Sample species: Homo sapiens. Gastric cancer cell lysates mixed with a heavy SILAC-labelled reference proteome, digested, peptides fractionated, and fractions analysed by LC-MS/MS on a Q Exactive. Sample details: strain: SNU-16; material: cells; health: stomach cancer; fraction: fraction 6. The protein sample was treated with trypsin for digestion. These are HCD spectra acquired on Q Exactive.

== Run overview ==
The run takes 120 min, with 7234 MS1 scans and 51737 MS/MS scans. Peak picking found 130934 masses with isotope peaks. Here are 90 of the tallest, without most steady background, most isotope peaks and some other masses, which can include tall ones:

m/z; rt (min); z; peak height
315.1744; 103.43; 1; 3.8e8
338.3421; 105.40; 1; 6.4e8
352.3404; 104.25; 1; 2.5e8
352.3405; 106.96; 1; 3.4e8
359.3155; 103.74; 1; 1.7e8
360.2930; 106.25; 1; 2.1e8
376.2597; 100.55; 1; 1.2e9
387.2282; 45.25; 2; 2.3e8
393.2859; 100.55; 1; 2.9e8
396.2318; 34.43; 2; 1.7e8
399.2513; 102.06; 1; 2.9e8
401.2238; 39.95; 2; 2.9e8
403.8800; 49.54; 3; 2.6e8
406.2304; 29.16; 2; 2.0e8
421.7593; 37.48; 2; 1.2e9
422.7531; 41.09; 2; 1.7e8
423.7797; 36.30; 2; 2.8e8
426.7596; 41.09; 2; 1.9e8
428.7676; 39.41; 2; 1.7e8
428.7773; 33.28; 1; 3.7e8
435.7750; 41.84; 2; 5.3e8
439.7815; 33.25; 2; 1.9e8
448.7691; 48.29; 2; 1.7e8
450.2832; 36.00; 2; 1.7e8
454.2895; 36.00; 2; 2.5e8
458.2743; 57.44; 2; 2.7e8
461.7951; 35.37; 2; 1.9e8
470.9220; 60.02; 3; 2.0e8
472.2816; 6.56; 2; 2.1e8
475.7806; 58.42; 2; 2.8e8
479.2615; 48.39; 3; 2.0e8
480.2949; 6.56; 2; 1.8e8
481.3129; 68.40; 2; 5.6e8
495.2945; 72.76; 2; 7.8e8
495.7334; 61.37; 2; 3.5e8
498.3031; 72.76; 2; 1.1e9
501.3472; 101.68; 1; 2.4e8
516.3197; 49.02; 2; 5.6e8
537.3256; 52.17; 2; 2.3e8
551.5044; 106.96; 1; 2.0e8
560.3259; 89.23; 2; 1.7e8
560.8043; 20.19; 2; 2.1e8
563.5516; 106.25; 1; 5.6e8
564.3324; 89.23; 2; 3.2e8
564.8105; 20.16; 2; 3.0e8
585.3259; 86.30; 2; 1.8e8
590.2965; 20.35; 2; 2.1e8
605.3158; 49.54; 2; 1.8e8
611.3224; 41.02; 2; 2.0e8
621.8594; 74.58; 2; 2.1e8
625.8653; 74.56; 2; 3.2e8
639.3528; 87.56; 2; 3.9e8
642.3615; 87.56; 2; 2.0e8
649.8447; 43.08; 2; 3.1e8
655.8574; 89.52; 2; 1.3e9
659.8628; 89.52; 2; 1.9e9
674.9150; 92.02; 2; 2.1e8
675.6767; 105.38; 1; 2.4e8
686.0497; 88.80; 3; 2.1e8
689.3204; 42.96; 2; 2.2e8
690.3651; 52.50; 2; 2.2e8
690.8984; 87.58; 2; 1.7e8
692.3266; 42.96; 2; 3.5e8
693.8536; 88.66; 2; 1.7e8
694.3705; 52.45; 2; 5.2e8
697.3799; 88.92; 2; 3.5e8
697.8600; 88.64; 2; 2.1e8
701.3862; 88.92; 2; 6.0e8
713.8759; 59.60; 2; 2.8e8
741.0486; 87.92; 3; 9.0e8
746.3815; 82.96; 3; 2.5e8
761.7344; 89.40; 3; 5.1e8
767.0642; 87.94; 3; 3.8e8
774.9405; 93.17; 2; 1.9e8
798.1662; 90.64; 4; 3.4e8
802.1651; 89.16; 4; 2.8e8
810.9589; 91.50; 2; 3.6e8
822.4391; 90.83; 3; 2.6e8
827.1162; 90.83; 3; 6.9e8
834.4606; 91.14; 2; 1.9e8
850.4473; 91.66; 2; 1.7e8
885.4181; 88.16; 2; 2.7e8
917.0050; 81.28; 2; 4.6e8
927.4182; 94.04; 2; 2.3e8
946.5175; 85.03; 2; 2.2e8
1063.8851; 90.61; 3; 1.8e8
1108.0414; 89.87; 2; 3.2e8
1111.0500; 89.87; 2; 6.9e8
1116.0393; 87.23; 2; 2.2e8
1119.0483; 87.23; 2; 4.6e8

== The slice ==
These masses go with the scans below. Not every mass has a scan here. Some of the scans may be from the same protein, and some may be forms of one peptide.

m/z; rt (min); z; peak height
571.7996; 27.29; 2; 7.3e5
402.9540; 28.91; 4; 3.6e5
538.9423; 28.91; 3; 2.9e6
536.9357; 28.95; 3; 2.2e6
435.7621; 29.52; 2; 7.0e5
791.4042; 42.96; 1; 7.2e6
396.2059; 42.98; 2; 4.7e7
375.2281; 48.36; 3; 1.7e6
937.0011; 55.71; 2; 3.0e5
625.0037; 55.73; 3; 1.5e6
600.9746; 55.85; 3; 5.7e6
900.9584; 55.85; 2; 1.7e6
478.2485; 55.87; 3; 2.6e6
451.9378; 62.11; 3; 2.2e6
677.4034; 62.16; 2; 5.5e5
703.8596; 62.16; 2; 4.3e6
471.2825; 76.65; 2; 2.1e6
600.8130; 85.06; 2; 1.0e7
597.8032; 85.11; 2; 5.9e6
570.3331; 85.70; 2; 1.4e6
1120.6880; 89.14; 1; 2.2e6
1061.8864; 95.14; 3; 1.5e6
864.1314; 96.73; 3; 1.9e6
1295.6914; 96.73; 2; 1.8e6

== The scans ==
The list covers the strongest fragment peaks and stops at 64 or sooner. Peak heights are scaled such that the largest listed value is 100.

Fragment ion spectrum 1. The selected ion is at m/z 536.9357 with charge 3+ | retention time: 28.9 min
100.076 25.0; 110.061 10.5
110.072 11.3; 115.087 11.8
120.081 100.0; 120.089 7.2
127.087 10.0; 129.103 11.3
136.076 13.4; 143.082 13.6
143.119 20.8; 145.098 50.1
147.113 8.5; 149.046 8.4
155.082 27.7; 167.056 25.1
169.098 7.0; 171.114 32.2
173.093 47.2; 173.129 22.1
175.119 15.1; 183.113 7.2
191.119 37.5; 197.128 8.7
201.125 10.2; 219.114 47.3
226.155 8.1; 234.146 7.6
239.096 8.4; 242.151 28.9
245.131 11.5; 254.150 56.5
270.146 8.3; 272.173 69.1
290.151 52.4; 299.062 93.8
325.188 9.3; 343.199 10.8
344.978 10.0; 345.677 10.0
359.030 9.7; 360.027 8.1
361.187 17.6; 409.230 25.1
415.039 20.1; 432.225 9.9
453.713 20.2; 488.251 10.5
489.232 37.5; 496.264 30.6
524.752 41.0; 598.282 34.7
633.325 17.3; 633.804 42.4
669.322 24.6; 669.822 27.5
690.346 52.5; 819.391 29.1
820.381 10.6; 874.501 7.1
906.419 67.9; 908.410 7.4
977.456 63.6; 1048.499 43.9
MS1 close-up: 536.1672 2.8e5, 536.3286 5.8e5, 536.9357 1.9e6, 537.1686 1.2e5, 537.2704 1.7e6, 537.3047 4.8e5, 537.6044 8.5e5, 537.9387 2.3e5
Assignment: ATVAAFAASEGHSHPR
P(correct): 0.99
Could also be: none close
Protein: Protein lin-7 homolog A (LIN7A, O14910) (or a close relative)
Matched peaks: imm H = 110.072, internal-AA-CO = 115.087, imm F = 120.081, internal-AA = 143.082, internal-VA-CO = 143.119, a2 = 145.098, b2-H2O = 155.082, internal-VA = 171.114, b2 = 173.093, internal-TV-CO = 173.129, y1 = 175.119, internal-TV-H2O = 183.113, internal-AF-CO = 191.119, internal-TV = 201.125, internal-AF = 219.114, internal-VAA = 242.151, b3-H2O = 254.150, y2 = 272.173, internal-AAF = 290.151, b4-H2O = 325.188, b4 = 343.199, y6^2 = 345.677, internal-AAFA = 361.187, y3 = 409.230, y8^2 = 453.713, y9^2 = 489.232, y4 = 496.264, y10^2 = 524.752, y11^2 = 598.282, y5 = 633.325, y12^2 = 633.804, b14^2 = 669.322, b14^2 isotope = 669.822, y6 = 690.346, y7 = 819.391, y8 = 906.419, y9 = 977.456, y10 = 1048.499

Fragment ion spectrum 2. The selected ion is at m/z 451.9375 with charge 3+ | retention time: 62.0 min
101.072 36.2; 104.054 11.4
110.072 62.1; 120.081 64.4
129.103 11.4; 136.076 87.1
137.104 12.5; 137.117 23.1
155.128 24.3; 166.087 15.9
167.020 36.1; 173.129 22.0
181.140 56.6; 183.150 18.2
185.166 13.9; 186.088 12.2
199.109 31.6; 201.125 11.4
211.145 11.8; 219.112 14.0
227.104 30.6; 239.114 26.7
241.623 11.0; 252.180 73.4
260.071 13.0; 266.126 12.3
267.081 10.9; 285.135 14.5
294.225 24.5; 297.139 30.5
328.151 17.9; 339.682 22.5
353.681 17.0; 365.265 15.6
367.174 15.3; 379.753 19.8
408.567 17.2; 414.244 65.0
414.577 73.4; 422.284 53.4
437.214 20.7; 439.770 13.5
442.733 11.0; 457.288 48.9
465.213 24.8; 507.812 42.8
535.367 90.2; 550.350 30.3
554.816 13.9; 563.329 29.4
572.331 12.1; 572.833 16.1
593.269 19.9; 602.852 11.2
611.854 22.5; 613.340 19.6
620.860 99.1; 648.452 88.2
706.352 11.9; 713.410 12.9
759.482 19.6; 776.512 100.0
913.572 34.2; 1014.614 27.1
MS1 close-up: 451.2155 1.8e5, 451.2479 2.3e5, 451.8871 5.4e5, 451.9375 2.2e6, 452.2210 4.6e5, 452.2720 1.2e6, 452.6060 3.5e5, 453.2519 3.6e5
Assignment: LPETHQLLQLR[Label:13C(6)]
P(correct): 0.99
Could also be: none close
Protein: Heme A synthase COX15 (COX15, Q7KZN9)
Matched peaks: imm Q = 101.072, imm H = 110.072, y1 = 181.140, a2 = 183.150, internal-PE-CO = 199.109, b2 = 211.145, internal-PE = 227.104, internal-TH = 239.114, internal-HQ = 266.126, y2 = 294.225, internal-PET = 328.151, b6^2 = 353.681, internal-THQ = 367.174, y10^3 = 414.244, y10^3 isotope = 414.577, y3 = 422.284, y7^2 = 457.288, internal-PETH = 465.213, y8^2 = 507.812, y4 = 535.367, y9-H2O^2 = 563.329, y9^2 = 572.331, y9^2 isotope = 572.833, internal-PETHQ = 593.269, y10-H2O^2 = 611.854, y10^2 = 620.860, y5 = 648.452, b6 = 706.352, y6-NH3 = 759.482, y6 = 776.512, y7 = 913.572, y8 = 1014.614

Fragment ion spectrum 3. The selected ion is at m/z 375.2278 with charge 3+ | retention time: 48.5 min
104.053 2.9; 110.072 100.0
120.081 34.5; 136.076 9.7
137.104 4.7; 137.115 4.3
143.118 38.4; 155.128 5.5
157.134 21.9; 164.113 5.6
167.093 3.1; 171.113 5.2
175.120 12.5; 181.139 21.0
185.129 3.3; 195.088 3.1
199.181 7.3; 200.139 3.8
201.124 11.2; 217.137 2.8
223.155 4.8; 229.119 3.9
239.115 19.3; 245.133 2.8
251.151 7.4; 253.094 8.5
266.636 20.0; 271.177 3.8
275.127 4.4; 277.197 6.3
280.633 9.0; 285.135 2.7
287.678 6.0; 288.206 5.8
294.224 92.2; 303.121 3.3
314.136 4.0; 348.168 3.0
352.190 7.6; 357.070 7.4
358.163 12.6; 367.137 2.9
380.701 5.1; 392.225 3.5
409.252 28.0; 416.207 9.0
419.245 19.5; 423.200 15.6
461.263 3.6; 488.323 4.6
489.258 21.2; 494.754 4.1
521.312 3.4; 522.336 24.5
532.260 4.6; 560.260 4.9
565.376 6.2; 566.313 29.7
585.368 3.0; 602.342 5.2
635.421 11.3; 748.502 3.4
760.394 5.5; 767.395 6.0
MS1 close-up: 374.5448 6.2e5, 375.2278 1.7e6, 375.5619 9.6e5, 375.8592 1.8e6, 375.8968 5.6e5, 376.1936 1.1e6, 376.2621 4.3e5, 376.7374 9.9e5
Assignment: THHILIDLR[Label:13C(6)]
P(correct): 0.99
Could also be: none close
Protein: Tumor-associated calcium signal transducer 2 (TACSTD2, P09758)
Matched peaks: imm H = 110.072, y1-NH3 = 164.113, y1 = 181.139, internal-ID-CO = 201.124, internal-HI-CO = 223.155, internal-ID = 229.119, b2 = 239.115, b4^2 = 245.133, internal-HI = 251.151, internal-HH = 275.127, y2-NH3 = 277.197, y2 = 294.224, b3-H2O = 358.163, y3-NH3 = 392.225, y3 = 409.252, a4 = 461.263, b4 = 489.258, y4 = 522.336, b5 = 602.342, y5 = 635.421, y6 = 748.502

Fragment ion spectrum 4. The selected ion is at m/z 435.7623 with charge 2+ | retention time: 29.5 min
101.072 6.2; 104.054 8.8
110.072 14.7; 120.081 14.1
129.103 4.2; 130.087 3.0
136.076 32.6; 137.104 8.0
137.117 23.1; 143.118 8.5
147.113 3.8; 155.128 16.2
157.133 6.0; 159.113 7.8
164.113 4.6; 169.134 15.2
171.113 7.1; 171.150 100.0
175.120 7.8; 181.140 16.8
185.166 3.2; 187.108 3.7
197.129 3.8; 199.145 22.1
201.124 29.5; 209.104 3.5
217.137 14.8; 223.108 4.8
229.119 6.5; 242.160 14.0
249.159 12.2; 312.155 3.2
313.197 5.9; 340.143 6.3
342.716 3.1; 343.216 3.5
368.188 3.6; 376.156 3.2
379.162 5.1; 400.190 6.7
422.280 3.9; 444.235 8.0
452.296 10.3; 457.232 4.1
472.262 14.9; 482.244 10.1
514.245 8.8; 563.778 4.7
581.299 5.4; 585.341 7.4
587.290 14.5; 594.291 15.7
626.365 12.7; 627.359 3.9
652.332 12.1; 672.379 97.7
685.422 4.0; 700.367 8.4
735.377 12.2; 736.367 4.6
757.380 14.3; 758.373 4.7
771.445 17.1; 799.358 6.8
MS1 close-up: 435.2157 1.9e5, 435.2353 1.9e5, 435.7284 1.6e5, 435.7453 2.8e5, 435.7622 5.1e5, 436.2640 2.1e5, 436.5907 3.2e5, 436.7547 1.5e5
Assignment: VVSYQIR[Label:13C(6)]
P(correct): 0.99
Could also be: none close
Protein: Probable ATP-dependent RNA helicase DHX37 (DHX37, Q8IY37)
Matched peaks: imm Q = 101.072, imm Y = 136.076, y1-NH3 = 164.113, a2 = 171.150, y1 = 181.140, b2 = 199.145, internal-SYQ = 379.162, y3 = 422.280, y4 = 585.341, y5 = 672.379, y6 = 771.445

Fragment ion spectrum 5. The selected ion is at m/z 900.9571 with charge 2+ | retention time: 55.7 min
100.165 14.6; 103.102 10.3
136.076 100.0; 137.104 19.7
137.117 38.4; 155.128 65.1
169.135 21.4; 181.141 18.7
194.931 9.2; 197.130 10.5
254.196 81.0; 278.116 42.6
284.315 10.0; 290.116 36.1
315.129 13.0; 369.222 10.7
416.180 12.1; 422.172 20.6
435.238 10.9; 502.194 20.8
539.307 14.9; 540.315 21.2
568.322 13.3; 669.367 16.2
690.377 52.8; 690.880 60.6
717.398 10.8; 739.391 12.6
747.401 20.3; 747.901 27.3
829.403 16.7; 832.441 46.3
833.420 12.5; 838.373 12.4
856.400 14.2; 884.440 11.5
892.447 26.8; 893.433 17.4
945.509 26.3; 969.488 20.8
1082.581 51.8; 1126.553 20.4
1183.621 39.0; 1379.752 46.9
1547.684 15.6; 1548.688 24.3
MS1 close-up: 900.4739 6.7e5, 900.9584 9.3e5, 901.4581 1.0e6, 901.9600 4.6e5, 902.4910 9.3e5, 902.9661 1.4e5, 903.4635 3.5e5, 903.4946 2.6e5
Assignment: GSYNPVTHIYTAQDVK[Label:13C(6)15N(2)]
P(correct): 0.99
Could also be: none close
Protein: Beta-hexosaminidase subunit alpha (HEXA, P06865)
Matched peaks: imm Y = 136.076, y1-H2O = 137.117, y1 = 155.128, internal-PV-CO = 169.135, internal-PV = 197.130, y2 = 254.196, internal-YN = 278.116, b3-H2O = 290.116, internal-AQD = 315.129, y3 = 369.222, internal-TAQD = 416.180, b4 = 422.172, internal-PVTH = 435.238, b5-NH3 = 502.194, y5 = 568.322, y6 = 669.367, y12^2 = 690.377, y12^2 isotope = 690.880, y13^2 = 747.401, y13^2 isotope = 747.901, y7 = 832.441, b8-H2O = 838.373, b8 = 856.400, parent-NH3^2 = 892.447, y8 = 945.509, b9 = 969.488, y9 = 1082.581, y10 = 1183.621, y12 = 1379.752

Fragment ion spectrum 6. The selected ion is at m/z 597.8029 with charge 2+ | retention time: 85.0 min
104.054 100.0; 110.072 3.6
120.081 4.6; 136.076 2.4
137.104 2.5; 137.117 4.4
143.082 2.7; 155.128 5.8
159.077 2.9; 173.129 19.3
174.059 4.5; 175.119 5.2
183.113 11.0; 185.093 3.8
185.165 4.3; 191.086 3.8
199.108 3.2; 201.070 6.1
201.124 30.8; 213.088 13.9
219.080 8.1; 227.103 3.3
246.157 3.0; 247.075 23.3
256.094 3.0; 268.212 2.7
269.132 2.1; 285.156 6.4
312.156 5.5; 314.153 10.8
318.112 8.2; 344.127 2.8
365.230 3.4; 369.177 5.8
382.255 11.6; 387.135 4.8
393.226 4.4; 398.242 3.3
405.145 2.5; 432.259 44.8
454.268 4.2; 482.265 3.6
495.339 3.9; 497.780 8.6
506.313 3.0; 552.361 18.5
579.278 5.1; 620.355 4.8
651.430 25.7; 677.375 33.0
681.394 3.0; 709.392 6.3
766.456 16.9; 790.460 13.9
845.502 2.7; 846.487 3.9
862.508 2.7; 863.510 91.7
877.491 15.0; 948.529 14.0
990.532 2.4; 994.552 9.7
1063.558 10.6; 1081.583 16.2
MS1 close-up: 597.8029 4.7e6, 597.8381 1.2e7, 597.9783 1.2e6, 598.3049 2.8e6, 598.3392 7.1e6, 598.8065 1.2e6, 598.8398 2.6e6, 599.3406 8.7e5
Assignment: MDASLGNLFAR
P(correct): 0.99
Could also be: none close
Protein: Protein FAM3C (FAM3C, Q92520)
Matched peaks: imm M = 104.054, imm F = 120.081, y1 = 175.119, a2 = 219.080, y2 = 246.157, b2 = 247.075, internal-LGN = 285.156, b3 = 318.112, b4-H2O = 387.135, y3 = 393.226, internal-LGNL = 398.242, b4 = 405.145, y4 = 506.313, y5 = 620.355, y6 = 677.375, y7 = 790.460, y8 = 877.491, y9 = 948.529, y10 = 1063.558

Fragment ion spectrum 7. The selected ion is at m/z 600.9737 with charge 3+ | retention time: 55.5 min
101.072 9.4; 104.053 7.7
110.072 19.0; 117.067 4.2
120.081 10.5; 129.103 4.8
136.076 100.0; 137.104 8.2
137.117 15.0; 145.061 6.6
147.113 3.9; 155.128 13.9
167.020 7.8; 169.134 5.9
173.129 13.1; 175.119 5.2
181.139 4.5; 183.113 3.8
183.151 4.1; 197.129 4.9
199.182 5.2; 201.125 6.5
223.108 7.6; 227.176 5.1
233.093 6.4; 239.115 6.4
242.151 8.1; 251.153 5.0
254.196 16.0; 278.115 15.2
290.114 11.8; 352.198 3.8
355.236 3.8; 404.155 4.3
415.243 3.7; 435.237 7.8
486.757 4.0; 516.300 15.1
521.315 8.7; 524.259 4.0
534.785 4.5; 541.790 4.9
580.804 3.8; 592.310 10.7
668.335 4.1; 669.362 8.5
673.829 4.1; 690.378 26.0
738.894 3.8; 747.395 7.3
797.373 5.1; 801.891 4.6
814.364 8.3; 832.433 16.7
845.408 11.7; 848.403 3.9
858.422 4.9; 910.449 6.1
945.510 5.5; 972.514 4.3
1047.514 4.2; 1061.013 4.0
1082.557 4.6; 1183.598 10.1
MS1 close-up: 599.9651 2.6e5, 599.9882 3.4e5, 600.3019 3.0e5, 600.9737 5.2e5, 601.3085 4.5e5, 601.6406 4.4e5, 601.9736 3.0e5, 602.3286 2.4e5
The same neutral mass as scan 5, in a different charge state and at about the same time. The peaks in common include that scan's y2, y6, y7, y8, y9, y10, y12^2 and y13^2.
Assignment: GSYNPVTHIYTAQDVK[Label:13C(6)15N(2)]
P(correct): 0.99
Could also be: none close
Protein: Beta-hexosaminidase subunit alpha (HEXA, P06865)
Matched peaks: imm Q = 101.072, imm H = 110.072, a2 = 117.067, imm Y = 136.076, y1-H2O = 137.117, b2 = 145.061, y1 = 155.128, internal-PV-CO = 169.134, internal-VT-CO = 173.129, internal-VT-H2O = 183.113, internal-PV = 197.129, internal-VT = 201.125, internal-TH = 239.115, y2 = 254.196, internal-YN = 278.115, b3-H2O = 290.114, y3-NH3 = 352.198, b4-H2O = 404.155, internal-PVTH = 435.237, y9^2 = 541.790, y10^2 = 592.310, y6 = 669.362, y12^2 = 690.378, y13-NH3^2 = 738.894, y13^2 = 747.395, y7 = 832.433, y8 = 945.510, y9 = 1082.557, y10 = 1183.598

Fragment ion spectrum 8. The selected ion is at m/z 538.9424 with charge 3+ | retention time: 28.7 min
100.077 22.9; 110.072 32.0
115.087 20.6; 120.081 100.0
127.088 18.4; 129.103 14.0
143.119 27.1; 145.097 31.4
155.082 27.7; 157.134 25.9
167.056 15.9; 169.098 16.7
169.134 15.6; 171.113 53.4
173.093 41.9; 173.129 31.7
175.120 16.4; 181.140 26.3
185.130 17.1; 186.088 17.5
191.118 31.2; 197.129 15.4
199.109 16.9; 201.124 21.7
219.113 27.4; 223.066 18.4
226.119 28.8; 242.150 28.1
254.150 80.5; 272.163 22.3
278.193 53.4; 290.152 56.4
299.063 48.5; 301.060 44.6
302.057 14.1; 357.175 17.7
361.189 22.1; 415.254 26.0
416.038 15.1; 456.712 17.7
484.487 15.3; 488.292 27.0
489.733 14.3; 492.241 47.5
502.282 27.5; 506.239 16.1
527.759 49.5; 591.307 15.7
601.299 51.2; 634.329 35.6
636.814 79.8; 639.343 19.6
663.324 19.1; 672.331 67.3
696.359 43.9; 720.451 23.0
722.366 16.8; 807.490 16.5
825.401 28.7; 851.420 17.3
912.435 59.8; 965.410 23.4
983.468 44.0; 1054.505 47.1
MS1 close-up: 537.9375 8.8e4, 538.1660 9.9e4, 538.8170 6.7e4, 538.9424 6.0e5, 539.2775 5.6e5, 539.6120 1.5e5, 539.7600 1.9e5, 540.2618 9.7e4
Relative to scan 1, this peptide measures about 6.02 Da heavier. Shared peaks include scan 1's b2. Shifted by that mass: scan 1's y1 to 181.140, y2 to 278.193, y3 to 415.254, y4 to 502.282, y5 to 639.343.
Assignment: ATVAAFAASEGHSHPR[Label:13C(6)]
P(correct): 0.99
Could also be: none close
Protein: Protein lin-7 homolog A (LIN7A, O14910) (or a close relative)
Matched peaks: imm H = 110.072, imm F = 120.081, internal-VA-CO = 143.119, a2 = 145.097, b2-H2O = 155.082, internal-VA = 171.113, b2 = 173.093, internal-TV-CO = 173.129, y1 = 181.140, internal-AF-CO = 191.118, internal-TV = 201.124, internal-AF = 219.113, internal-VAA = 242.150, b3-H2O = 254.150, b3 = 272.163, y2 = 278.193, internal-AAF = 290.152, internal-AAFA = 361.189, y3 = 415.254, y9^2 = 492.241, y4 = 502.282, y10^2 = 527.759, y11^2 = 601.299, y12^2 = 636.814, y5 = 639.343, y13-H2O^2 = 663.324, y13^2 = 672.331, y6 = 696.359, y7 = 825.401, y8 = 912.435, y9 = 983.468, y10 = 1054.505

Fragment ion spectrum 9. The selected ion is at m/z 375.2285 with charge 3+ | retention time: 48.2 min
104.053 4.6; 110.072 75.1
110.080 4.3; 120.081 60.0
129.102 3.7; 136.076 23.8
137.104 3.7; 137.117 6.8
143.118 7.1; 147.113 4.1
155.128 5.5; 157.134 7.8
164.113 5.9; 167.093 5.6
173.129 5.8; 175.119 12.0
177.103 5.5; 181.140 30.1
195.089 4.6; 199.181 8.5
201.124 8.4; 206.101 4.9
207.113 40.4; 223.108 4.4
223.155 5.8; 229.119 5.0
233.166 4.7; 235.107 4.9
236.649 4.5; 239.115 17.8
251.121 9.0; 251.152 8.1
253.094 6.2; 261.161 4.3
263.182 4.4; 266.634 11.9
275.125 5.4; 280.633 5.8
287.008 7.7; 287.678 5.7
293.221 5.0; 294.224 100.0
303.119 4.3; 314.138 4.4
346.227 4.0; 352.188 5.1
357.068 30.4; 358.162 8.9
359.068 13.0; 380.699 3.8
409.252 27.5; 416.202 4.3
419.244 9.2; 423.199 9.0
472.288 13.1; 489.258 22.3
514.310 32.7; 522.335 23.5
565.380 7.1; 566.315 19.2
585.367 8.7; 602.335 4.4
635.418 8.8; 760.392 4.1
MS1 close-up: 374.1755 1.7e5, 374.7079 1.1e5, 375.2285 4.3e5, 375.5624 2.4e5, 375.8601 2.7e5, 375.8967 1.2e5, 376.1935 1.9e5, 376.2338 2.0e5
The same precursor as scan 3 and at about the same time. The peaks in common include that scan's b2, b4, y1, y2, y3, y4 and y5.
Assignment: THHILIDLR[Label:13C(6)]
P(correct): 0.99
Could also be: none close
Protein: Tumor-associated calcium signal transducer 2 (TACSTD2, P09758)
Matched peaks: imm H = 110.072, y1-NH3 = 164.113, y1 = 181.140, b2 = 239.115, y2 = 294.224, b3-H2O = 358.162, y3 = 409.252, b4 = 489.258, y4 = 522.335, y5 = 635.418

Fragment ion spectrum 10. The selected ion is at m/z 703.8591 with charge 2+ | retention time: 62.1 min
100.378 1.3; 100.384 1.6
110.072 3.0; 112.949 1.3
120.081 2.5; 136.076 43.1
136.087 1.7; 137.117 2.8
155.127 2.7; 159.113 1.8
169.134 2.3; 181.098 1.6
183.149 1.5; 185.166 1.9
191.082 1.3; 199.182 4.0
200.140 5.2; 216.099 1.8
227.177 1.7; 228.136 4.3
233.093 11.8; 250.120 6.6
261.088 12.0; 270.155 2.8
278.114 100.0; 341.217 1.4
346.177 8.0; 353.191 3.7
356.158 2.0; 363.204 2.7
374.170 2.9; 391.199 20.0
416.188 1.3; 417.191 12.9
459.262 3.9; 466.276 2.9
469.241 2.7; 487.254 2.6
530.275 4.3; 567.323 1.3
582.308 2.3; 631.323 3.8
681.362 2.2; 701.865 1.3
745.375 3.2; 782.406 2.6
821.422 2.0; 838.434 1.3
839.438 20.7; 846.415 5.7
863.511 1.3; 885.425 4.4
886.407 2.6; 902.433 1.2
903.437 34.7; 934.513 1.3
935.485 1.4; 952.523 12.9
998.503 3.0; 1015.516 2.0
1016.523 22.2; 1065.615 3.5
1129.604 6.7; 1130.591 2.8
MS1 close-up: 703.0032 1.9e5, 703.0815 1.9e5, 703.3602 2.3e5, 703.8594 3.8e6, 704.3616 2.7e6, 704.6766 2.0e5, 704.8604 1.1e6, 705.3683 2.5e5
Assignment: YNILGTNTIM[Oxidation]DK[Label:13C(6)15N(2)]
P(correct): 0.99
Could also be: none close
Protein: Heterogeneous nuclear ribonucleoprotein U (HNRNPU, Q00839)
Matched peaks: imm Y = 136.076, y1-H2O = 137.117, y1 = 155.127, internal-IL-CO = 199.182, internal-NI-CO = 200.140, internal-TN = 216.099, internal-IL = 227.177, internal-NI = 228.136, a2 = 250.120, b2-NH3 = 261.088, y2 = 270.155, b2 = 278.114, internal-NIL = 341.217, y3-CH4SO = 353.191, a3 = 363.204, b3-NH3 = 374.170, b3 = 391.199, y3 = 417.191, y4-CH4SO = 466.276, b4-NH3 = 487.254, y4 = 530.275, y5-CH4SO = 567.323, y5 = 631.323, y8-CH4SO = 839.438, y7 = 846.415, y8-H2O = 885.425, y8-NH3 = 886.407, y8 = 903.437, y9-CH4SO = 952.523, y9-H2O = 998.503, y9 = 1016.523, y10 = 1129.604

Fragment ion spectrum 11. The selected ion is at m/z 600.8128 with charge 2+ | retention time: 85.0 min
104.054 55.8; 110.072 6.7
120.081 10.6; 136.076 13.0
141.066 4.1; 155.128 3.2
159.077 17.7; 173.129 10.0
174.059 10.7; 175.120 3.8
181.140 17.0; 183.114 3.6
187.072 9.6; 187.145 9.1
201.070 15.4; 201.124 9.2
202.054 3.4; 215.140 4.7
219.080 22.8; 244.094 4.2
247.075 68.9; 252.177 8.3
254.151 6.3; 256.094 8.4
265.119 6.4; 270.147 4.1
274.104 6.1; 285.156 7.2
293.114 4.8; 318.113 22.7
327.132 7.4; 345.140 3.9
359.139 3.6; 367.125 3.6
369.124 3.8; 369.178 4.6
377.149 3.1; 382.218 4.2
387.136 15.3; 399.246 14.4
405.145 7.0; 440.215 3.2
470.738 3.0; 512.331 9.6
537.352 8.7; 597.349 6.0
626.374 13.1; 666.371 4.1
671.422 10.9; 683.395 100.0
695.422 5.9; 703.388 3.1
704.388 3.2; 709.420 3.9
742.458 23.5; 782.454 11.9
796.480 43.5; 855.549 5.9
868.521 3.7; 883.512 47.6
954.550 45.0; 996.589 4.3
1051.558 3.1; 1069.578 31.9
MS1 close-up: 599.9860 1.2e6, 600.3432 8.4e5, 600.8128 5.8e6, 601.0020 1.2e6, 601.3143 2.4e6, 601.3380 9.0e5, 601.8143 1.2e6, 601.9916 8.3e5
Against scan 6, this peptide measures about 6.02 Da heavier. The peaks in common include that scan's b2, b3 and b4. Moved by the same mass: scan 6's y1 to 181.140, y2 to 252.177, y3 to 399.246, y4 to 512.331, y5 to 626.374.
Assignment: MDASLGNLFAR[Label:13C(6)]
P(correct): 0.99
Could also be: none close
Protein: Protein FAM3C (FAM3C, Q92520)
Matched peaks: imm M = 104.054, imm F = 120.081, internal-AS-H2O = 141.066, internal-AS = 159.077, internal-SL-CO = 173.129, y1 = 181.140, internal-SL-H2O = 183.114, internal-DA = 187.072, internal-SL = 201.124, a2 = 219.080, b2 = 247.075, y2 = 252.177, internal-DAS-H2O = 256.094, internal-DAS = 274.104, internal-LGN = 285.156, b3 = 318.113, a4 = 377.149, y3-NH3 = 382.218, b4-H2O = 387.136, y3 = 399.246, b4 = 405.145, y4 = 512.331, y5 = 626.374, y6-NH3 = 666.371, y6 = 683.395, y7 = 796.480, y8 = 883.512, y9 = 954.550, y10-H2O = 1051.558, y10 = 1069.578

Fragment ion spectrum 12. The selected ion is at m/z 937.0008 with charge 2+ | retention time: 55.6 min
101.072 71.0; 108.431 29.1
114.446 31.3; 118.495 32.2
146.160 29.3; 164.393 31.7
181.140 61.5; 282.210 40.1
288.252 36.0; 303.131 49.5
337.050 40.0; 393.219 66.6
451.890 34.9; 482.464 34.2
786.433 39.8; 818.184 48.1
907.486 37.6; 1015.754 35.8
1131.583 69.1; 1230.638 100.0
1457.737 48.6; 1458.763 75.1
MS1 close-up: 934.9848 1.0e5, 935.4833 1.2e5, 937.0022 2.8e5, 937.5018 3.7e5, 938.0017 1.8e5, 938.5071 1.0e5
Assignment: SSQIGAVVSHQSSVIPDR[Label:13C(6)]
P(correct): 0.90
Could also be: none close
Protein: Pyridoxine-5'-phosphate oxidase (PNPO, Q9NVS9)
Matched peaks: imm Q = 101.072, y1 = 181.140, b3 = 303.131, y3 = 393.219, y8 = 907.486, y10 = 1131.583, y11 = 1230.638

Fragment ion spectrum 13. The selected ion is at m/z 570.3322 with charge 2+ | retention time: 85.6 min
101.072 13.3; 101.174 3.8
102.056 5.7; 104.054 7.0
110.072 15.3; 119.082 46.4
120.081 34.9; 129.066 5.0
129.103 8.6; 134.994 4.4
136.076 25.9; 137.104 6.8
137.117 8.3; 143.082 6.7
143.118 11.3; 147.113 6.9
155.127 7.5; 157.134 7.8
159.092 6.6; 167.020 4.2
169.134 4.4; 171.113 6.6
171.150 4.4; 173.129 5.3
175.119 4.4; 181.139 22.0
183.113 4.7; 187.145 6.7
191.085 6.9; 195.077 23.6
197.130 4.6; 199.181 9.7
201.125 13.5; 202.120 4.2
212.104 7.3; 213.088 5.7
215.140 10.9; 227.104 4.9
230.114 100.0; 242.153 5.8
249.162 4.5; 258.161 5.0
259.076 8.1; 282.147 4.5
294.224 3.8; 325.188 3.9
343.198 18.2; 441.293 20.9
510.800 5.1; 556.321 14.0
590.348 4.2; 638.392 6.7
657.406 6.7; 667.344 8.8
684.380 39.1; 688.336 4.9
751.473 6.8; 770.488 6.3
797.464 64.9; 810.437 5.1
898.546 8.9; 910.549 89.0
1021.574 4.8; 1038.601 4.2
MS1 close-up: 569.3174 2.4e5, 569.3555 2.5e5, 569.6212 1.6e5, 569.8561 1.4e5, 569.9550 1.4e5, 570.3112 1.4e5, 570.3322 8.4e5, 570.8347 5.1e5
Assignment: TQIIQDFLR[Label:13C(6)]
P(correct): 0.99
Could also be: none close
Protein: DNA ligase 3 (LIG3, P49916)
Matched peaks: imm Q = 101.072, imm F = 120.081, y1 = 181.139, a2 = 202.120, b2-H2O = 212.104, b2-NH3 = 213.088, b2 = 230.114, y2 = 294.224, b3-H2O = 325.188, b3 = 343.198, y3 = 441.293, y8-H2O^2 = 510.800, y4 = 556.321, y5 = 684.380, y6 = 797.464, y7 = 910.549, y8-NH3 = 1021.574, y8 = 1038.601

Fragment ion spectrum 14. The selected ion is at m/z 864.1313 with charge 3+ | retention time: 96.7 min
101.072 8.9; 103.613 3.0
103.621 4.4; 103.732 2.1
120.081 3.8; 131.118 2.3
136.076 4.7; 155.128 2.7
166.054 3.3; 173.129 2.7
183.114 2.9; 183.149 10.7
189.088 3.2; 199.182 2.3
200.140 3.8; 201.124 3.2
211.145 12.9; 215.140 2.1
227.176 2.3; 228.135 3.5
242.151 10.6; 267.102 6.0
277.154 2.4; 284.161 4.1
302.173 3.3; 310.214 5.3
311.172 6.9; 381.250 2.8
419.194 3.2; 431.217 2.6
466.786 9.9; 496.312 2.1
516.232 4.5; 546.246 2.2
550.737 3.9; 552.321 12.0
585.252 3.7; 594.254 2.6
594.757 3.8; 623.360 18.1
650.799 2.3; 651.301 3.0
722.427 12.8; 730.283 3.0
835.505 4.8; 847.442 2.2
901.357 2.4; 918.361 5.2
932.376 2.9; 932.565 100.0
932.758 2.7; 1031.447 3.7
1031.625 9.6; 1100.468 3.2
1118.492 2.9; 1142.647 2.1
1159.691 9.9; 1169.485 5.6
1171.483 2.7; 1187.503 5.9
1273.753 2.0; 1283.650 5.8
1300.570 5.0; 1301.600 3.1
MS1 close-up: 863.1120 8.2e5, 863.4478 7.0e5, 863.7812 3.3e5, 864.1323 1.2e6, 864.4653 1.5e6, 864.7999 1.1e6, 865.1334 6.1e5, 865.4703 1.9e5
Assignment: TSIEDQDELSSLLQVPLVAGTVNR[Label:13C(6)]
P(correct): 0.99
Could also be: none close
Protein: Eukaryotic translation initiation factor 6 (EIF6, P56537)
Matched peaks: imm Q = 101.072, internal-SI-CO = 173.129, internal-SI-H2O = 183.114, internal-PL-CO = 183.149, b2 = 189.088, internal-LL-CO = 199.182, internal-QV-CO = 200.140, internal-SI = 201.124, internal-PL = 211.145, internal-LL = 227.176, internal-QV = 228.135, internal-LQ = 242.151, b3-H2O = 284.161, b3 = 302.173, internal-VPL = 310.214, internal-PLVA = 381.250, b4 = 431.217, y9^2 = 466.786, b5 = 546.246, y5 = 552.321, y6 = 623.360, y7 = 722.427, y8 = 835.505, b8-NH3 = 901.357, b8 = 918.361, y9 = 932.565, b9 = 1031.447, y10 = 1031.625, b10-H2O = 1100.468, b10 = 1118.492, y11-NH3 = 1142.647, y11 = 1159.691, b11-H2O = 1187.503, b12-NH3 = 1301.600

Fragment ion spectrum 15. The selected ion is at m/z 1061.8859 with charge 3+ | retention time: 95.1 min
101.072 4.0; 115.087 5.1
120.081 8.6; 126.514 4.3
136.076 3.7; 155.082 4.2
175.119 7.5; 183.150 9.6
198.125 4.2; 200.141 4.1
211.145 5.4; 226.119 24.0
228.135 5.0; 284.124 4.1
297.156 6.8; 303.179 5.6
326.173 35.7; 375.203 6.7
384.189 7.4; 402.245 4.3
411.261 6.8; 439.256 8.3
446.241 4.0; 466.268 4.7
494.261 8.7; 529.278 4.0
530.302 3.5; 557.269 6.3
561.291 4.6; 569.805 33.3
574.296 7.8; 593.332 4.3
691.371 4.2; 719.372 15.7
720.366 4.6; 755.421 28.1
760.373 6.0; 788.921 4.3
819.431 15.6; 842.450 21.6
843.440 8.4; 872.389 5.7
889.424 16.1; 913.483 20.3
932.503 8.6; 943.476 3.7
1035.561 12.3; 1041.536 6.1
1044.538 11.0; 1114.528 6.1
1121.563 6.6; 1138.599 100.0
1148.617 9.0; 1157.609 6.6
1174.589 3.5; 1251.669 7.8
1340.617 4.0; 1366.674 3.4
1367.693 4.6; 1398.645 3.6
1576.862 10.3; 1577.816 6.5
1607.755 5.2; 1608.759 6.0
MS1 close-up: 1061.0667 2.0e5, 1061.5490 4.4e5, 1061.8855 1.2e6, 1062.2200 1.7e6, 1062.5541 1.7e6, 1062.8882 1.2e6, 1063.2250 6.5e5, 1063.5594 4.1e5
Assignment: NLFAGAWEPQPEGPLPLDIPQASPQQVQR
P(correct): 0.99
Could also be: none close
Protein: 2-hydroxyacyl-CoA lyase 2 (ILVBL, A1L0T0)
Matched peaks: imm Q = 101.072, imm F = 120.081, internal-GP = 155.082, y1 = 175.119, internal-PL-CO = 183.150, internal-PQ-CO = 198.125, a2 = 200.141, internal-PL = 211.145, internal-PQ = 226.119, b2 = 228.135, internal-PEG = 284.124, internal-PQA = 297.156, y2 = 303.179, internal-PLD = 326.173, b3 = 375.203, internal-PQAS = 384.189, y3 = 402.245, internal-LPLD = 439.256, b4 = 446.241, internal-PEGPL = 494.261, y4 = 530.302, b6-NH3 = 557.269, y10-NH3^2 = 561.291, y10^2 = 569.805, b6 = 574.296, y6 = 755.421, b7 = 760.373, y14^2 = 788.921, y7 = 842.450, b8-NH3 = 872.389, b8 = 889.424, y8 = 913.483, y19^2 = 1035.561, y9 = 1041.536, b10 = 1114.528, y10-NH3 = 1121.563, y10 = 1138.599, y11 = 1251.669, b12 = 1340.617, y14 = 1576.862, b15 = 1607.755, b15 isotope = 1608.759

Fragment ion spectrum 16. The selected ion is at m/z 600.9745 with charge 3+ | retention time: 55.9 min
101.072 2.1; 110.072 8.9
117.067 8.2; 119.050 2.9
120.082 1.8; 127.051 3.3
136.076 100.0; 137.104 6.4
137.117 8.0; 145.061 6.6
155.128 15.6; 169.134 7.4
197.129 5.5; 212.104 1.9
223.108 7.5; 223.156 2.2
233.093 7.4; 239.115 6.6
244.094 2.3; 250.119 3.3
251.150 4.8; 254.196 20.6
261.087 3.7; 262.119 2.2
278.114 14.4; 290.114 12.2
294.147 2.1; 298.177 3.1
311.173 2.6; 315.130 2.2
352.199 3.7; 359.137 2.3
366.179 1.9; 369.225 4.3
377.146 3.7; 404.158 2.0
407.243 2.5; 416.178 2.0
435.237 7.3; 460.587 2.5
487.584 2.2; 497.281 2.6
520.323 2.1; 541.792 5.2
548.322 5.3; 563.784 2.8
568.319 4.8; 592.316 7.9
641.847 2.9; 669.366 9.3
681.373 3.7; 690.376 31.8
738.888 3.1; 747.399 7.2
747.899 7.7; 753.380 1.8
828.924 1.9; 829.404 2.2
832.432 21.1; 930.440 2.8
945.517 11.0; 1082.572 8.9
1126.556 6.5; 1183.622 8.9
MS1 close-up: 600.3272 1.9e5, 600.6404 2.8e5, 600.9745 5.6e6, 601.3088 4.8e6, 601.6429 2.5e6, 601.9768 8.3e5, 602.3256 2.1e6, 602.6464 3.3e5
Same neutral mass as scan 5, at another charge and at about the same time. Shared peaks include that scan's y5, y6, y7, y8, y9, y10, y12^2 and y13^2.
Assignment: GSYNPVTHIYTAQDVK[Label:13C(6)15N(2)]
P(correct): 0.99
Could also be: none close
Protein: Beta-hexosaminidase subunit alpha (HEXA, P06865)
Matched peaks: imm Q = 101.072, imm H = 110.072, a2 = 117.067, b2-H2O = 127.051, imm Y = 136.076, y1-H2O = 137.117, b2 = 145.061, y1 = 155.128, internal-PV-CO = 169.134, internal-PV = 197.129, internal-NP = 212.104, internal-HI-CO = 223.156, internal-TH = 239.115, internal-QD = 244.094, internal-YN-CO = 250.119, internal-HI = 251.150, y2 = 254.196, internal-YN = 278.114, b3-H2O = 290.114, internal-PVT = 298.177, internal-NPV = 311.173, internal-AQD = 315.130, y3-NH3 = 352.199, y3 = 369.225, b4-H2O = 404.158, internal-TAQD = 416.178, internal-PVTH = 435.237, y4 = 497.281, y9^2 = 541.792, internal-PVTHI = 548.322, y5 = 568.319, y10^2 = 592.316, y11^2 = 641.847, y6 = 669.366, y12-H2O^2 = 681.373, y12^2 = 690.376, y13-NH3^2 = 738.888, y13^2 = 747.399, y13^2 isotope = 747.899, y14^2 = 828.924, y7 = 832.432, y8 = 945.517, y9 = 1082.572, y10 = 1183.622

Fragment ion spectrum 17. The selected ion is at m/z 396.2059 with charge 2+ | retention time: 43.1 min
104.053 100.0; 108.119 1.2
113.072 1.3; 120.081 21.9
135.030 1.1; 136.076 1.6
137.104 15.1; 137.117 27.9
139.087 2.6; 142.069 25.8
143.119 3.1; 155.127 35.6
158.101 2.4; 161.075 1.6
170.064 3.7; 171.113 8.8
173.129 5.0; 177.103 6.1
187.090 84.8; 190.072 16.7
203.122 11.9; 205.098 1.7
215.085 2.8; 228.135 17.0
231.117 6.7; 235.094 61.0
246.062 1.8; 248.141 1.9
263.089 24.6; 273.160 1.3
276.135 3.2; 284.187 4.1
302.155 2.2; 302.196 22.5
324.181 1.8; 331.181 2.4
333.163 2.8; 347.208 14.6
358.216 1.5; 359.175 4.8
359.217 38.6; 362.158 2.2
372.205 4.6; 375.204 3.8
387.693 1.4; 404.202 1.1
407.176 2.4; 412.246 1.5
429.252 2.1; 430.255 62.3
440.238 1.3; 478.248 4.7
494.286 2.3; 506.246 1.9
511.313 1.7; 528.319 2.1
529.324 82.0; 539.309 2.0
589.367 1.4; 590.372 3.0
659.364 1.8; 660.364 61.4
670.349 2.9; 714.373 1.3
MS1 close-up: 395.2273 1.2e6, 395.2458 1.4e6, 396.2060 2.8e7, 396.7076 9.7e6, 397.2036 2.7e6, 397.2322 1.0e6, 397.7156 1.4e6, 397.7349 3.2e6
Assignment: MMVAGFK[Label:13C(6)15N(2)]
P(correct): 0.99
Could also be: none close
Protein: Heterogeneous nuclear ribonucleoprotein U (HNRNPU, Q00839)
Matched peaks: imm M = 104.053, imm F = 120.081, y1-H2O = 137.117, internal-VA-CO = 143.119, y1 = 155.127, internal-VA = 171.113, internal-GF-CO = 177.103, internal-MV-CO = 203.122, internal-GF = 205.098, internal-VAG = 228.135, internal-MV = 231.117, a2 = 235.094, b2 = 263.089, internal-AGF = 276.135, y2-H2O = 284.187, internal-MVA = 302.155, y2 = 302.196, internal-MVAG = 359.175, y3 = 359.217, b3 = 362.158, internal-VAGF = 375.204, parent-NH3^2 = 387.693, y4-H2O = 412.246, y4 = 430.255, y5 = 529.324, y6 = 660.364

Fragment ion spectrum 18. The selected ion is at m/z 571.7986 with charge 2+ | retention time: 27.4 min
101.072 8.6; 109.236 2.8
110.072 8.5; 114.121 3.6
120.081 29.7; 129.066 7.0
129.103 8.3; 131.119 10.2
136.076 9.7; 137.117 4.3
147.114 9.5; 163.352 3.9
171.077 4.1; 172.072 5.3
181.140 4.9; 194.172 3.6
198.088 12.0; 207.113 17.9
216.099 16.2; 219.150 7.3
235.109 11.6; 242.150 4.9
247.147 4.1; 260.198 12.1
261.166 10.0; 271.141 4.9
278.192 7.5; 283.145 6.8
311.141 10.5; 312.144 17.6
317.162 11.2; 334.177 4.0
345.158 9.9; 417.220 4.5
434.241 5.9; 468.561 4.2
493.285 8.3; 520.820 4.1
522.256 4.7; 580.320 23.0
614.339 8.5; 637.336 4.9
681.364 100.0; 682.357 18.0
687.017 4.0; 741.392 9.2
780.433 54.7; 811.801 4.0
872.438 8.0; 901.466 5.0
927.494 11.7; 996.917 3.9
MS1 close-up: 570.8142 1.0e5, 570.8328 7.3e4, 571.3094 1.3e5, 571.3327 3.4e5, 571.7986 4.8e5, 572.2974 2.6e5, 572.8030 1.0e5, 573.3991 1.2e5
Assignment: GASFVTSTNPR[Label:13C(6)]
P(correct): 0.99
Could also be: none close
Protein: DNA ligase 3 (LIG3, P49916)
Matched peaks: a2 = 101.072, imm F = 120.081, b2 = 129.066, y1 = 181.140, b3-H2O = 198.088, internal-SF-CO = 207.113, b3 = 216.099, internal-SF = 235.109, y2-NH3 = 261.166, y2 = 278.192, internal-SFV = 334.177, b4-H2O = 345.158, y4 = 493.285, y5 = 580.320, y6 = 681.364, y7 = 780.433, y8 = 927.494

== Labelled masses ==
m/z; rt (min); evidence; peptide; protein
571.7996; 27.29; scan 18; GASFVTSTNPR[Label:13C(6)]; LIG3
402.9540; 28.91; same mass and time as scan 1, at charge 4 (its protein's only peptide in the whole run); ATVAAFAASEGHSHPR; LIN7A (or a close relative) (rests on one peptide)
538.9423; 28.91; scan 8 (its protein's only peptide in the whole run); ATVAAFAASEGHSHPR[Label:13C(6)]; LIN7A (or a close relative) (rests on one peptide)
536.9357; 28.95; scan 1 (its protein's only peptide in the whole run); ATVAAFAASEGHSHPR; LIN7A (or a close relative) (rests on one peptide)
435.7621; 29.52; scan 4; VVSYQIR[Label:13C(6)]; DHX37
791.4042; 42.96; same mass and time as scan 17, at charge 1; MMVAGFK[Label:13C(6)15N(2)]; HNRNPU
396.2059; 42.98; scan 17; MMVAGFK[Label:13C(6)15N(2)]; HNRNPU
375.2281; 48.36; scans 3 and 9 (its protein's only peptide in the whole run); THHILIDLR[Label:13C(6)]; TACSTD2 (rests on one peptide)
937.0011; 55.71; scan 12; SSQIGAVVSHQSSVIPDR[Label:13C(6)]; PNPO
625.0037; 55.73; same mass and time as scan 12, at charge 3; SSQIGAVVSHQSSVIPDR[Label:13C(6)]; PNPO
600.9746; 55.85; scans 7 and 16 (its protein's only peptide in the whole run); GSYNPVTHIYTAQDVK[Label:13C(6)15N(2)]; HEXA (rests on one peptide)
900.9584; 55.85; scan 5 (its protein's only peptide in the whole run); GSYNPVTHIYTAQDVK[Label:13C(6)15N(2)]; HEXA (rests on one peptide)
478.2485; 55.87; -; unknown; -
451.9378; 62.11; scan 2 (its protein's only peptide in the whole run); LPETHQLLQLR[Label:13C(6)]; COX15 (rests on one peptide)
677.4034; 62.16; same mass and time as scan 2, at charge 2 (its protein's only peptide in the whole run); LPETHQLLQLR[Label:13C(6)]; COX15 (rests on one peptide)
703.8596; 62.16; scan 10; YNILGTNTIM[Oxidation]DK[Label:13C(6)15N(2)]; HNRNPU
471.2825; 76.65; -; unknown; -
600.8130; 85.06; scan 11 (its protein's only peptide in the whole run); MDASLGNLFAR[Label:13C(6)]; FAM3C (rests on one peptide)
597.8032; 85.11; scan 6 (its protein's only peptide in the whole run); MDASLGNLFAR; FAM3C (rests on one peptide)
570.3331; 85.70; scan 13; TQIIQDFLR[Label:13C(6)]; LIG3
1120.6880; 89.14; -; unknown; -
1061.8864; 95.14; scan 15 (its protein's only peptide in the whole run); NLFAGAWEPQPEGPLPLDIPQASPQQVQR; ILVBL (rests on one peptide)
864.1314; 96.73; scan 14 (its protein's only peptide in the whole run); TSIEDQDELSSLLQVPLVAGTVNR[Label:13C(6)]; EIF6 (rests on one peptide)
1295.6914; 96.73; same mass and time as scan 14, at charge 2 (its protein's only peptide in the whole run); TSIEDQDELSSLLQVPLVAGTVNR[Label:13C(6)]; EIF6 (rests on one peptide)

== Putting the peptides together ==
- Scans 10 and 17: 2 peptides of Heterogeneous nuclear ribonucleoprotein U (HNRNPU, Q00839). These scans cover residues 525-543 of its 825 residues.
- Scans 13 and 18: 2 peptides of DNA ligase 3 (LIG3, P49916). These scans cover residues 214-224 and 283-291 of its 1009 residues.